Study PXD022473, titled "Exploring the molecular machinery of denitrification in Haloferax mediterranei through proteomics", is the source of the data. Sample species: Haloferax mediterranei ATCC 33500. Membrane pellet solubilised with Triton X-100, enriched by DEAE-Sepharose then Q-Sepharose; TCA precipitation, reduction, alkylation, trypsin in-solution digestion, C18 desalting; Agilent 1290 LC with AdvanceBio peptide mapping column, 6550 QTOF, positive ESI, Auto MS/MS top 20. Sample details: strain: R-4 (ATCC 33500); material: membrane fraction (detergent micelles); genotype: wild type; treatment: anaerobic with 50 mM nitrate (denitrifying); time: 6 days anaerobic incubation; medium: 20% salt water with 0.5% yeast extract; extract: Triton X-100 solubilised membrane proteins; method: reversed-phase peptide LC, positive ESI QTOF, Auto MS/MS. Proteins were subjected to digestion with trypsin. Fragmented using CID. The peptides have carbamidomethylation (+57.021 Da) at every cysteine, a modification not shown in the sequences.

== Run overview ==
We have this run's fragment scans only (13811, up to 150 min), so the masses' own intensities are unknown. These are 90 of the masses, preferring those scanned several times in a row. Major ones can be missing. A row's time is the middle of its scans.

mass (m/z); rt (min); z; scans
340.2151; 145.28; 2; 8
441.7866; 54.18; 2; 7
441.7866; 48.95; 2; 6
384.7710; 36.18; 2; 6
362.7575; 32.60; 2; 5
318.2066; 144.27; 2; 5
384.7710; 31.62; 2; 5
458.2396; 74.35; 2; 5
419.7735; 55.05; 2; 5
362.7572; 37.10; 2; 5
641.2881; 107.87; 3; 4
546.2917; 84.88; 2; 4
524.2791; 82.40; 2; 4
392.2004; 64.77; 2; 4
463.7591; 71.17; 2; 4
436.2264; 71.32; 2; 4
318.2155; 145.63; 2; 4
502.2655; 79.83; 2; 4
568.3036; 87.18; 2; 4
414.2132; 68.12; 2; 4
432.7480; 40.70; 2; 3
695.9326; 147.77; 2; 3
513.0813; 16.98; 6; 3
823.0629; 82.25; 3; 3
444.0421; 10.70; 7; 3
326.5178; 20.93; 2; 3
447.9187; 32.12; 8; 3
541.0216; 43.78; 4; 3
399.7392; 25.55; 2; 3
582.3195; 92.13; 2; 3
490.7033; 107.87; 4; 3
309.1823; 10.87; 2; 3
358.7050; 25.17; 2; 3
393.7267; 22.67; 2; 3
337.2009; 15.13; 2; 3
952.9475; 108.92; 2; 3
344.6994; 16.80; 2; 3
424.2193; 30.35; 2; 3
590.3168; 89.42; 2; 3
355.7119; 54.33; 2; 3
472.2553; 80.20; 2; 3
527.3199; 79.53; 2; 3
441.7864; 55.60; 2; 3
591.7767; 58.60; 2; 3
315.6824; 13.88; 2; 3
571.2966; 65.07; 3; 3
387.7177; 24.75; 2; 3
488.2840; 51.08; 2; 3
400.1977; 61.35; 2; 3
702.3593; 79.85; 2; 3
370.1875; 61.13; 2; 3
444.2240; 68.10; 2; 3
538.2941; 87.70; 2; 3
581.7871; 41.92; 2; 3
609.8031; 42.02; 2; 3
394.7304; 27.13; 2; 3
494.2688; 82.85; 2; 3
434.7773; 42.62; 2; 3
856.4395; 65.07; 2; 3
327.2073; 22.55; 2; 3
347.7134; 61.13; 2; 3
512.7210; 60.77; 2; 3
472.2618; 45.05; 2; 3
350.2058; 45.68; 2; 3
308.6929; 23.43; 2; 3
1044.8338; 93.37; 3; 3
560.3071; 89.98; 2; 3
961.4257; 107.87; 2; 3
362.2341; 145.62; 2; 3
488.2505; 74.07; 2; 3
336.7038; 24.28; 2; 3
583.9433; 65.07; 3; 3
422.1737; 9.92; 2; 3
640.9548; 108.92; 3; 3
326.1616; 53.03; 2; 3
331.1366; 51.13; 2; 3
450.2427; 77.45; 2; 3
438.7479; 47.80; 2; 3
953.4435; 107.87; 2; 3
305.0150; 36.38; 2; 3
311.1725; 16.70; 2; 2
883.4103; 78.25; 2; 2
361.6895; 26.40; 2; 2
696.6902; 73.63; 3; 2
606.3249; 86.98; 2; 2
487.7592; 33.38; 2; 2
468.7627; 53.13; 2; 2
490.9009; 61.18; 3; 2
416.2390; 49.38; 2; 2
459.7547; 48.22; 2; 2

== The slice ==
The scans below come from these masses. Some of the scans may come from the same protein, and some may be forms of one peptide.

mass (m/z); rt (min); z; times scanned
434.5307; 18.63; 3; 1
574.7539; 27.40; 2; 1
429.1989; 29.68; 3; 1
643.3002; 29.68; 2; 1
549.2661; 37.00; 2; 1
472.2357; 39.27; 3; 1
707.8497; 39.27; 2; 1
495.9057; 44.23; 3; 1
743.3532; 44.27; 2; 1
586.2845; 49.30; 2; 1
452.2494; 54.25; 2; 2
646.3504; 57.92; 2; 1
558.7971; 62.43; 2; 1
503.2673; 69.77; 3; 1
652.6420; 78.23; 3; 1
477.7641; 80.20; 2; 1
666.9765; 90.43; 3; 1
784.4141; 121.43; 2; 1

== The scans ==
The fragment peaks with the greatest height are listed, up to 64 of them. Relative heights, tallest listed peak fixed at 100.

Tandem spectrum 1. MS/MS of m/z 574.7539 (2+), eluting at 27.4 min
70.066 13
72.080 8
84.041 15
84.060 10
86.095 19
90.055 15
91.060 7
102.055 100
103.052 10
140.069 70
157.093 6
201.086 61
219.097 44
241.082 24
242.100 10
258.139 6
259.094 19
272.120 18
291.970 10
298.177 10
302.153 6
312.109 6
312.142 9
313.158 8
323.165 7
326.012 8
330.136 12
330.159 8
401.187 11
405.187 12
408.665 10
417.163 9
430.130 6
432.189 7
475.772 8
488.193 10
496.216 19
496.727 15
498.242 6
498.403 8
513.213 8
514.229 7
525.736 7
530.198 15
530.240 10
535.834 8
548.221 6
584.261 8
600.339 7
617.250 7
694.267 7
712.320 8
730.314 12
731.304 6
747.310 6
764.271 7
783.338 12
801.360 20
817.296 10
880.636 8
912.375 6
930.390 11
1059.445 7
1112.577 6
Leading candidate: ITDAEAEAEEA (confidence 90%)
Labelled peaks: immonium L/I 86.095, y1+ 90.055, immonium E 102.055, y2-H2O+ 201.086, y2+ 219.097, y3-H2O+ 330.136, internal-TDAE 417.163, b5+ 530.240, y5+ 548.221, b7-H2O+ 712.320, b7+ 730.314, b8-H2O+ 783.338, b8+ 801.360, b9+ 930.390, b10+ 1059.445

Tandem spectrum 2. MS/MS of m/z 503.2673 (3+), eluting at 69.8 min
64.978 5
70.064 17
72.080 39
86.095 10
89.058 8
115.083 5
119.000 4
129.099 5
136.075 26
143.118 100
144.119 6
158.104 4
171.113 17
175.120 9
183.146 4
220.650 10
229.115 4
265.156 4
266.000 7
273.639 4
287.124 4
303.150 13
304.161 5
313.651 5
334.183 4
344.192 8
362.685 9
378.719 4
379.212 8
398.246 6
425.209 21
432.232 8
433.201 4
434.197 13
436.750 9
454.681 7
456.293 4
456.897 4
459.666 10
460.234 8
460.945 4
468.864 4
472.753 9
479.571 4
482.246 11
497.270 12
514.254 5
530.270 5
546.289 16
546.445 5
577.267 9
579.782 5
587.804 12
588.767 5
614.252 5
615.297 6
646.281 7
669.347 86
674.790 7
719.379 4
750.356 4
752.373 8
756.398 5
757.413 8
Leading candidate: AVYDRFPILEER (confidence 99%)
Labelled peaks: immonium P 70.064, immonium V 72.080, immonium L/I 86.095, immonium Y 136.075, a2+ 143.118, b2+ 171.113, y1+ 175.120, b5++ 303.150, y2+ 304.161, b3+ 334.183, y6++ 378.719, b7++ 425.209, y3+ 433.201, b8-H2O++ 472.753, parent-H2O+++ 497.270, y4+ 546.289, y9++ 587.804, y10++ 669.347, b6+ 752.373

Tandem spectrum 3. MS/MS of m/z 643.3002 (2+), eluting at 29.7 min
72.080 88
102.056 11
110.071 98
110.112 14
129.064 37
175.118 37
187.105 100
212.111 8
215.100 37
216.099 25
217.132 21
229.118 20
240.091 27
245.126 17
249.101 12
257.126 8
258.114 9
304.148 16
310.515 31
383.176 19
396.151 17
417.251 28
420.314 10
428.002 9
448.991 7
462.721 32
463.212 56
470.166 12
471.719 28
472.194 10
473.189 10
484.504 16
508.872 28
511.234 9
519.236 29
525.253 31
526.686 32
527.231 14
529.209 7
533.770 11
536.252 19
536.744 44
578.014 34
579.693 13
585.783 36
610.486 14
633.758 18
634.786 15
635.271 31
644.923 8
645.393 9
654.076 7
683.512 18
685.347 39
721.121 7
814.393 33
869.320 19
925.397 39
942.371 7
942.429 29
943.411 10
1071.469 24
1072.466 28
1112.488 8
Leading candidate: DVEQEHMLER (confidence 90%)
Labelled peaks: immonium V 72.080, immonium E 102.056, immonium H 110.071, y1+ 175.118, a2+ 187.105, b2+ 215.100, internal-VE 229.118, y3+ 417.251, y7-H2O++ 462.721, y7-NH3++ 463.212, y7++ 471.719, internal-EHML 511.234, y8++ 536.252, y9++ 585.783, parent-NH3++ 634.786, y5+ 685.347, y6+ 814.393, y7+ 942.429, y8+ 1071.469, y8+ 13C 1072.466

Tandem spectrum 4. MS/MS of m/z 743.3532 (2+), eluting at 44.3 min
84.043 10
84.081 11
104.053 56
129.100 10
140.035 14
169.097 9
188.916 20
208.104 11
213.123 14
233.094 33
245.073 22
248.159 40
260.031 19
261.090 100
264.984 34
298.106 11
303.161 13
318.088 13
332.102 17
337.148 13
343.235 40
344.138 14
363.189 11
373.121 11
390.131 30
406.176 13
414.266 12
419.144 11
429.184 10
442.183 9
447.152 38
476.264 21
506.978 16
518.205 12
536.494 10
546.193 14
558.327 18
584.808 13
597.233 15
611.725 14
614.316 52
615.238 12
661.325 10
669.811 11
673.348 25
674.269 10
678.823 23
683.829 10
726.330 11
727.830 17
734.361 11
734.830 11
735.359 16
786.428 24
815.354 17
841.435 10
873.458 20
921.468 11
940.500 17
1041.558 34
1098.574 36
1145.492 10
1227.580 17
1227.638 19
Leading candidate: DSDEVVVHELDTK (confidence 90%)
Labelled peaks: immonium E-H2O 84.043, immonium K-NH3 84.081, y1-H2O+ 129.100, y2+ 248.159, b3+ 318.088, y3+ 363.189, y4+ 476.264, a5+ 518.205, b5+ 546.193, y10++ 584.808, b7-H2O+ 726.330, parent-H2O++ 734.361, parent-NH3++ 734.830, y7+ 841.435, y8+ 940.500

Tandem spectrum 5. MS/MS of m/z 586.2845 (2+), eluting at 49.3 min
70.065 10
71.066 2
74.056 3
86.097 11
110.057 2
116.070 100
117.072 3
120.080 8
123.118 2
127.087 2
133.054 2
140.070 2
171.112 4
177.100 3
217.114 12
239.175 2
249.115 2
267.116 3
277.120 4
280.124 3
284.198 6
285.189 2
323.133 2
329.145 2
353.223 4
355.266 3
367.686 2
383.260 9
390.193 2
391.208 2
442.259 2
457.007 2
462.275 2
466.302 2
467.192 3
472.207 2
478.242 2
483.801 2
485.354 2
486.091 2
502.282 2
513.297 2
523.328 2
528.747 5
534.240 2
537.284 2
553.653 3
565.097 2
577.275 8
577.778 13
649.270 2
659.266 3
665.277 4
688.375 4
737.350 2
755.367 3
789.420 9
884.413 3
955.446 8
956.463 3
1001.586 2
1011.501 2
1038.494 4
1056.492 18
Leading candidate: FEIVHEEATP (confidence 95%)
Labelled peaks: immonium P 70.065, immonium L/I 86.097, y1+ 116.070, y1+ 13C 117.072, immonium F 120.080, y2+ 217.114, b2+ 277.120, b3+ 390.193, b9++ 528.747, parent-H2O++ 577.275, parent-NH3++ 577.778, y6-H2O+ 665.277, b6-H2O+ 737.350, b6+ 755.367, b7+ 884.413, b8+ 955.446, b9-H2O+ 1038.494, b9+ 1056.492

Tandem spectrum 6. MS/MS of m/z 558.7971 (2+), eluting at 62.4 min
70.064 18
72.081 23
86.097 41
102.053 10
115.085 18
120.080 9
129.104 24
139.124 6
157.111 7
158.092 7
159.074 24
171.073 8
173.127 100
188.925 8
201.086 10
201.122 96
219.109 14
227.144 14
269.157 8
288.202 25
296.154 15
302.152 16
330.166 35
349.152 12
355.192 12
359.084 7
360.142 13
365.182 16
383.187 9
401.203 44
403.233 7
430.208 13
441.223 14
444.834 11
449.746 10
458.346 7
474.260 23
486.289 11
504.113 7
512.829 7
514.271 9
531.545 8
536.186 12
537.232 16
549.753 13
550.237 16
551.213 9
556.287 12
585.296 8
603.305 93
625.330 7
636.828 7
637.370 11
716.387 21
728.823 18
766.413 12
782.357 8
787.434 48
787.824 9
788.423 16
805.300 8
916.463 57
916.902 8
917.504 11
Leading candidate: SLEAIEADLR (confidence 99%)
Labelled peaks: immonium L/I 86.097, immonium E 102.053, y1-NH3+ 158.092, a2+ 173.127, internal-EA 201.086, b2+ 201.122, y2+ 288.202, b3+ 330.166, b4-H2O+ 383.187, b4+ 401.203, y3+ 403.233, y4+ 474.260, y5-H2O+ 585.296, y5+ 603.305, b6-H2O+ 625.330, y6+ 716.387, y7+ 787.434, y8+ 916.463

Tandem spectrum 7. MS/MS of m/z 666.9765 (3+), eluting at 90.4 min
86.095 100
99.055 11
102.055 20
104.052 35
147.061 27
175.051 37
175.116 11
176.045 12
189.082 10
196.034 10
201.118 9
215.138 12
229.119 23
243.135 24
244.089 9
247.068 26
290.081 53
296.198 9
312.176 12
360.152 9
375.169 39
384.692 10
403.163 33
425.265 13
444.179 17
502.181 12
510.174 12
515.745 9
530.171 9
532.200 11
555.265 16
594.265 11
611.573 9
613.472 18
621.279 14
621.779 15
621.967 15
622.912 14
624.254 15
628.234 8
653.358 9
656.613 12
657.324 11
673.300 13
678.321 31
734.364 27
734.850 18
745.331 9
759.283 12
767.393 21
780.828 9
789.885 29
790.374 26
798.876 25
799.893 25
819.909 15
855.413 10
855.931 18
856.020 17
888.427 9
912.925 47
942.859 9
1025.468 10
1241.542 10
Leading candidate: [Carbamyl]-MDIEIISEEENPMLHR (confidence 90%)
Labelled peaks: immonium L/I 86.095, immonium E 102.055, immonium M 104.052, a1+ 147.061, b1+ 175.051, y1+ 175.116, internal-DI 229.119, internal-EN 244.089, b2+ 290.081, y2+ 312.176, a3+ 375.169, b3+ 403.163, y3+ 425.265, b4+ 532.200, y10++ 621.279, y10++ 13C 621.779, y5+ 653.358, y12++ 734.364, y6+ 767.393, y13-H2O++ 789.885, y13-NH3++ 790.374, y13++ 798.876, y14++ 855.413, b15++ 912.925, y8+ 1025.468, y10+ 1241.542

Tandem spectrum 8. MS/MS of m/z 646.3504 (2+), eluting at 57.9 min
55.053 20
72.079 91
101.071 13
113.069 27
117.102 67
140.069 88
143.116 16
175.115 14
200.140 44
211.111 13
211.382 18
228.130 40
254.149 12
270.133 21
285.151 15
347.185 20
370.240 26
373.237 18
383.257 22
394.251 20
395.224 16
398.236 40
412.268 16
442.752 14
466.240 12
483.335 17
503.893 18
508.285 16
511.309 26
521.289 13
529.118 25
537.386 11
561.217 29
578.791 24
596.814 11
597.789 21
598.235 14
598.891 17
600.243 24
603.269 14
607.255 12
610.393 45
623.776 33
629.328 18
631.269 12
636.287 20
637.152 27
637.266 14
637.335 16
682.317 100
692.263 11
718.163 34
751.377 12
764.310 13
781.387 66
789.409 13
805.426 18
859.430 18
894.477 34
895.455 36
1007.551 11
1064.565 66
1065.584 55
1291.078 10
Leading candidate: VQGLLVGDYATR (confidence 99%)
Labelled peaks: immonium V 72.079, immonium Q 101.071, a2+ 200.140, b2-NH3+ 211.111, b2+ 228.130, b3+ 285.151, a4+ 370.240, b4+ 398.236, y11++ 596.814, b6+ 610.393, y6+ 682.317, y7+ 781.387, y8+ 894.477, y9+ 1007.551, y10+ 1064.565

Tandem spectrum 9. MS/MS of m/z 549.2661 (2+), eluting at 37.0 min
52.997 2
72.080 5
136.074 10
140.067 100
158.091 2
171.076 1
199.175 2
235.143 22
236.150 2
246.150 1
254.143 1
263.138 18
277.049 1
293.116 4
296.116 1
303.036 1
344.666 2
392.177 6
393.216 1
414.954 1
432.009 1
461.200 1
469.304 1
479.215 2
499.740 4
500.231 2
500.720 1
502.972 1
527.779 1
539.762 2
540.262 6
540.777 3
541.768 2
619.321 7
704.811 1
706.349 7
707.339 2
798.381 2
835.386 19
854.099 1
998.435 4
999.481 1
Leading candidate: VYESPEFAR (confidence 99%)
Labelled peaks: immonium V 72.080, immonium Y 136.074, y1-NH3+ 158.091, a2+ 235.143, b2+ 263.138, b3+ 392.177, b4-H2O+ 461.200, b4+ 479.215, y8++ 499.740, parent-H2O++ 540.262, y5+ 619.321, y6+ 706.349, y7+ 835.386

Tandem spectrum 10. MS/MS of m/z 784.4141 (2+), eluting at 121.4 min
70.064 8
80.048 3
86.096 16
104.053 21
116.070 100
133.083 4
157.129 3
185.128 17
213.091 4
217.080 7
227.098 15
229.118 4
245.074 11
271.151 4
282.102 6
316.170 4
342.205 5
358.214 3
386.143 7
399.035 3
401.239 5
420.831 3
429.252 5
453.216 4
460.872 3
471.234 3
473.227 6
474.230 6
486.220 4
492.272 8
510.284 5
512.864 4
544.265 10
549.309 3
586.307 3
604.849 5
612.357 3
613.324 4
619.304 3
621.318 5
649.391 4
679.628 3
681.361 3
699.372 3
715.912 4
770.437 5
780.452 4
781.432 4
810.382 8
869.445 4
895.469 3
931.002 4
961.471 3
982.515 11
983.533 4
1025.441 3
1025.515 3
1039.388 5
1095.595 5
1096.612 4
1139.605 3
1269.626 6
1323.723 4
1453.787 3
Leading candidate: ALMLDPDLLLLDEP (confidence 99%)
Labelled peaks: immonium P 70.064, immonium L/I 86.096, immonium M 104.053, y1+ 116.070, b2+ 185.128, internal-DE-CO 217.080, y2-H2O+ 227.098, internal-LD 229.118, internal-DE 245.074, b3+ 316.170, internal-DLL 342.205, internal-LML 358.214, b4+ 429.252, y4+ 473.227, y5+ 586.307, b8+ 869.445, b9+ 982.515, b10+ 1095.595, y10+ 1139.605, b12+ 1323.723

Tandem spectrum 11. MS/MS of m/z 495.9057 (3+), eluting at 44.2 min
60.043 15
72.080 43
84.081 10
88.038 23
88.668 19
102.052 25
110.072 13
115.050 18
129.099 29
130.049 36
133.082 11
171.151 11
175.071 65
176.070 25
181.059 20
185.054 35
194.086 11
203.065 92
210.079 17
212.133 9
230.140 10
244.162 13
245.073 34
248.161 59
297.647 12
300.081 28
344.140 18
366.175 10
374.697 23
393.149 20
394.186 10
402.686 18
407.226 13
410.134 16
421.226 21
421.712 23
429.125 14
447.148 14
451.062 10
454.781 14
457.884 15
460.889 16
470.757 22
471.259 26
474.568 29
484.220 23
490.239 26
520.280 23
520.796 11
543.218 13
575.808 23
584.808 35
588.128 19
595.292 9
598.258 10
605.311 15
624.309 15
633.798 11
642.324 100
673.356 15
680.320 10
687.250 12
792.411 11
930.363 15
Leading candidate: DSDEVVVHELDTK (confidence 99%)
Labelled peaks: immonium S 60.043, immonium V 72.080, immonium K-NH3 84.081, a1+ 88.038, immonium H 110.072, a2+ 175.071, b2-H2O+ 185.054, b2+ 203.065, y2+ 248.161, b3-H2O+ 300.081, internal-VHE 366.175, y7++ 421.226, b4-H2O+ 429.125, y8++ 470.757, y8++ 13C 471.259, y10-H2O++ 575.808, y10++ 584.808, y5+ 605.311, y11++ 642.324

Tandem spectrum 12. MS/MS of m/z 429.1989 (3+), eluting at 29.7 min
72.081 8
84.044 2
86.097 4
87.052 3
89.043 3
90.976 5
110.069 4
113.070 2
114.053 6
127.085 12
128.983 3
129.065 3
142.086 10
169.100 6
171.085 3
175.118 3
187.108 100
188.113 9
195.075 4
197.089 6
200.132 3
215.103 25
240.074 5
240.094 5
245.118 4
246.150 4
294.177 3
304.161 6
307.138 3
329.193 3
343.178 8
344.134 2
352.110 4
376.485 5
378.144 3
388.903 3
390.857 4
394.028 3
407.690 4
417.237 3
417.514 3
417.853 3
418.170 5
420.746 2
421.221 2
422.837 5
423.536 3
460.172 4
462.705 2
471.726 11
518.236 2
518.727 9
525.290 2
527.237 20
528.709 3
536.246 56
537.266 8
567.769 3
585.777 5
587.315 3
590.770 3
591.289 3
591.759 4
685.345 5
Same neutral mass as scan 3, in a different charge state and at about the same time. Recurring here: that scan's b2+, y1+, y5+, y7++, y8++ and y9++.
Leading candidate: DVEQEHMLER (confidence 99%)
Labelled peaks: immonium V 72.081, immonium E-H2O 84.044, immonium L/I 86.097, immonium H 110.069, y1+ 175.118, a2+ 187.108, a2+ 13C 188.113, b2-H2O+ 197.089, b2+ 215.103, y2+ 304.161, y5++ 343.178, y9+++ 390.857, y6++ 407.690, y7++ 471.726, y8-H2O++ 527.237, y8++ 536.246, y9++ 585.777, y5+ 685.345

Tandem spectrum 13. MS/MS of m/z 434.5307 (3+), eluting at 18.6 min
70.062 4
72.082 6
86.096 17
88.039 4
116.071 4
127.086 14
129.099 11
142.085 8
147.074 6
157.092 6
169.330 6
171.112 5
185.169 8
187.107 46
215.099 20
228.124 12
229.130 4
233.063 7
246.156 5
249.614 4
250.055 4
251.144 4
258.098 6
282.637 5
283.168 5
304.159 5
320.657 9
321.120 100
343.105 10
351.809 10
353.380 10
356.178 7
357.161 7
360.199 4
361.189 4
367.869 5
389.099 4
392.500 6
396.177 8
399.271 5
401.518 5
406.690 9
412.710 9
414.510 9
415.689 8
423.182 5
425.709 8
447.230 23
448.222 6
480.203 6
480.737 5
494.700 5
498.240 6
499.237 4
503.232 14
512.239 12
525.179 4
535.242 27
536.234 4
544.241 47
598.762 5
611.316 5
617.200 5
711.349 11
Compared with scan 12, this peptide measures about 16.00 Da heavier. Shared peaks include scan 12's b2+ and y2+. Moved by the same mass, divided by the ion's charge: that scan's y6++ to 415.689, y8++ to 544.241.
Leading candidate: DVEQEHM[Oxidation]LER (confidence 75%)
Labelled peaks: immonium V 72.082, immonium L/I 86.096, a1+ 88.039, a2+ 187.107, b2+ 215.099, y2+ 304.159, y6-H2O++ 406.690, y6++ 415.689, y8-H2O++ 535.242, y8++ 544.241

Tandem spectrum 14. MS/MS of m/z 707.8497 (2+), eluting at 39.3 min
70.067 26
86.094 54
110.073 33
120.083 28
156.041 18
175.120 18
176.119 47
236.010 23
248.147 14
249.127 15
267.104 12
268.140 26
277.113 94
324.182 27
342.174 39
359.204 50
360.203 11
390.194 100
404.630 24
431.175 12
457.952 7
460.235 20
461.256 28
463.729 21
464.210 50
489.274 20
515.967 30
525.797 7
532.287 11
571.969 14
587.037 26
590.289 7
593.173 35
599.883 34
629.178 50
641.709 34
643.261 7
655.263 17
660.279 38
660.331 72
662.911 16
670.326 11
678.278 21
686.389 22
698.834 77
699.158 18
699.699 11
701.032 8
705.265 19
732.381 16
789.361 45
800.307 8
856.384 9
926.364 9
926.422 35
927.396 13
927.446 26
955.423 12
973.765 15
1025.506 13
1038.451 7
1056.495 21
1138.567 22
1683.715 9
Compared with scan 5, the neutral mass is about 243.13 Da heavier. Recurring here: scan 5's b2+ and b9+. Moved by the same mass: scan 5's y1+ to 359.204 (y3+ here).
Leading candidate: FEIVHEEATPSR (confidence 99%)
Labelled peaks: immonium P 70.067, immonium L/I 86.094, immonium H 110.073, immonium F 120.083, y1+ 175.120, a2+ 249.127, b2+ 277.113, y3-NH3+ 342.174, y3+ 359.204, internal-EEAT 431.175, y8++ 463.729, b4+ 489.274, y6+ 660.331, parent-H2O++ 698.834, y7+ 789.361, y8+ 926.422, y9+ 1025.506, b9+ 1056.495, y10+ 1138.567

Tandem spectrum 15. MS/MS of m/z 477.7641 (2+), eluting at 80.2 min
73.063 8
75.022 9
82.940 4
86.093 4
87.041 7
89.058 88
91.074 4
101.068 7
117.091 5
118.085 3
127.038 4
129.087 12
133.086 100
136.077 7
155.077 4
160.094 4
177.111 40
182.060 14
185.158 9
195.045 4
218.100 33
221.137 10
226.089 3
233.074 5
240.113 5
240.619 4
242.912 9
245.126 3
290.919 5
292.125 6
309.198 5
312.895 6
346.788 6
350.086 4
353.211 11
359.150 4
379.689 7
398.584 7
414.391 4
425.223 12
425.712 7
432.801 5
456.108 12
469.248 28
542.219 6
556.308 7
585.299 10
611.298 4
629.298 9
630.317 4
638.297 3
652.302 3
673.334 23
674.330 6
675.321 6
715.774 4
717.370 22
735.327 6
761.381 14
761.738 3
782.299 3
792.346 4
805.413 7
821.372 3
Leading candidate: no reliable match

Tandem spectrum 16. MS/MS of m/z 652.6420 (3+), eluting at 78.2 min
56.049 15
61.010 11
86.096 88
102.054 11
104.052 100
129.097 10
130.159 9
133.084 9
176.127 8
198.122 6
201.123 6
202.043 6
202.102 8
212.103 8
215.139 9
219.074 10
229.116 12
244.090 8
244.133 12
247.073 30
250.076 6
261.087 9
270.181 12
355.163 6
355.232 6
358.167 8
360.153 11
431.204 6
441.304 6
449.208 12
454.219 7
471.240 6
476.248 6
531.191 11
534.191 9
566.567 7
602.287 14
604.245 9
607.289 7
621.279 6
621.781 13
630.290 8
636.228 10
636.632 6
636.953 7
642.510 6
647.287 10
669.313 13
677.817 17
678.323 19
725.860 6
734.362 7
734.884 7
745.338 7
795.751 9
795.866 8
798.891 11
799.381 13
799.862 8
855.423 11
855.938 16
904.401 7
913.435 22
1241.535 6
Against scan 7, this peptide measures about 43.00 Da lighter. Recurring here: scan 7's y10+, y10++, y12++, y13++ and y14++. Moved by the same mass: scan 7's b2+ to 247.073, b3+ to 360.153.
Leading candidate: MDIEIISEEENPMLHR (confidence 90%)
Labelled peaks: immonium L/I 86.096, immonium E 102.054, immonium M 104.052, internal-IS 201.123, internal-NP 212.103, a2+ 219.074, internal-DI 229.116, internal-EN 244.090, b2+ 247.073, b3+ 360.153, internal-DIEI 471.240, b5+ 602.287, y10++ 621.279, y11-NH3++ 669.313, y11++ 677.817, y11++ 13C 678.323, y12-NH3++ 725.860, y12++ 734.362, y13++ 798.891, y14++ 855.423, b8-H2O+ 913.435, y10+ 1241.535

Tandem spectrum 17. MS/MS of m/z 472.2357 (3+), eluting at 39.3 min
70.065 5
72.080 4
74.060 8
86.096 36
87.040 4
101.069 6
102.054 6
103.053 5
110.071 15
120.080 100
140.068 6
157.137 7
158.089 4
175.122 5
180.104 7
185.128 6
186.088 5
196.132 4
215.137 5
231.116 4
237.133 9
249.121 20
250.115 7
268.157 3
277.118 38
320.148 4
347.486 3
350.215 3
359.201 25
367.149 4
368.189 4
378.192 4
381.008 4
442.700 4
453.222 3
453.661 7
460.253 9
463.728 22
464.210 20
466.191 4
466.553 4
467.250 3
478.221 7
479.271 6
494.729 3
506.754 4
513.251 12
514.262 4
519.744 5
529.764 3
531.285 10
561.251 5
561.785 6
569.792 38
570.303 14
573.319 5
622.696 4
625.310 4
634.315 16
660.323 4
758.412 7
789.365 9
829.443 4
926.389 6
Same neutral mass as scan 14, at another charge and at about the same time. Shared peaks include that scan's b2+, y3+, y6+, y7+ and y8++.
Leading candidate: FEIVHEEATPSR (confidence 99%)
Labelled peaks: immonium P 70.065, immonium V 72.080, immonium T 74.060, immonium L/I 86.096, immonium E 102.054, immonium H 110.071, immonium F 120.080, y1-NH3+ 158.089, y3++ 180.104, internal-VH 237.133, a2+ 249.121, b2+ 277.118, internal-IVH 350.215, y3+ 359.201, b6++ 378.192, b7++ 442.700, y4+ 460.253, y8++ 463.728, parent-NH3+++ 466.553, b8++ 478.221, y9++ 513.251, y5-NH3+ 514.262, b9-H2O++ 519.744, y5+ 531.285, y10++ 569.792, y11-H2O++ 625.310, y11++ 634.315, y6+ 660.323, y7+ 789.365

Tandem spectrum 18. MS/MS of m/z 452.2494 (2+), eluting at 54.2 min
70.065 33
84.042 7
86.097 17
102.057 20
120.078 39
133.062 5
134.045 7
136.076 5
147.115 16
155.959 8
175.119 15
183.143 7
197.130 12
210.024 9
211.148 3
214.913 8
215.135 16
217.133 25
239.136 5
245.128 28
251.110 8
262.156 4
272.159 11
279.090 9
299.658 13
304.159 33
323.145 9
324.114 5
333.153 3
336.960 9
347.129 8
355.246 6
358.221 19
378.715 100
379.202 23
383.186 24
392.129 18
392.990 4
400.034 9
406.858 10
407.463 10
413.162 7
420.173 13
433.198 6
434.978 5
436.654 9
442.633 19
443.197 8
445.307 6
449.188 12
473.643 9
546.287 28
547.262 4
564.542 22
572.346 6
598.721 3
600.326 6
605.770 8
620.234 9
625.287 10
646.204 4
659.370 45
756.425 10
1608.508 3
Against scan 2, this peptide measures about 604.30 Da lighter. Shared peaks include that scan's y1+, y2+, y3+, y4+ and y6++.
Leading candidate: FPILEER (confidence 99%)
Labelled peaks: immonium P 70.065, immonium L/I 86.097, immonium F 120.078, y1+ 175.119, a2+ 217.133, b2+ 245.128, y2+ 304.159, y6++ 378.715, y3+ 433.198, y4+ 546.287, y5+ 659.370, y6+ 756.425

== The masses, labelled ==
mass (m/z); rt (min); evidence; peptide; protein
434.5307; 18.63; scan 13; DVEQEHM[Oxidation]LER (uncertain); rps24E, if the peptide is right
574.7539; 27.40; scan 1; ITDAEAEAEEA; rps24E
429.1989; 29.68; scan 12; DVEQEHMLER; rps24E
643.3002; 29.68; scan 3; DVEQEHMLER; rps24E
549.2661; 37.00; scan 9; VYESPEFAR; rps24E
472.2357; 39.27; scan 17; FEIVHEEATPSR; rps24E
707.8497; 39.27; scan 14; FEIVHEEATPSR; rps24E
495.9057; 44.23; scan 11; DSDEVVVHELDTK; rps24E
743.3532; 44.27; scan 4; DSDEVVVHELDTK; rps24E
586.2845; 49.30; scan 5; FEIVHEEATP; rps24E
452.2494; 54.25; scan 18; FPILEER; livF
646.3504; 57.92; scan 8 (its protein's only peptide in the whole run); VQGLLVGDYATR; Oxidoreductase (I3R6J5) (rests on one peptide)
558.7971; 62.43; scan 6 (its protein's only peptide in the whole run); SLEAIEADLR; csbC (rests on one peptide)
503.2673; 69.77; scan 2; AVYDRFPILEER; livF
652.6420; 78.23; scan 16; MDIEIISEEENPMLHR; rps24E
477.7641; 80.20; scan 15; no label; -
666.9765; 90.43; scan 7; [Carbamyl]-MDIEIISEEENPMLHR; rps24E
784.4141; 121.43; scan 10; ALMLDPDLLLLDEP; livF

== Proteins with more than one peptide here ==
- Scans 1, 3, 4, 5, 7, 9, 11, 12, 14, 16 and 17: 7 peptides of Small ribosomal subunit protein eS24 (rps24E, I3R620). These scans cover residues 1-16, 21-32, 46-58, 70-88 and 91-101 of its 101 residues. Scan 13 may belong here too.
- Scans 2, 10 and 18: 3 peptides of ABC transporter (livF, I3R8C5). These scans cover residues 135-146 and 167-180 of its 253 residues.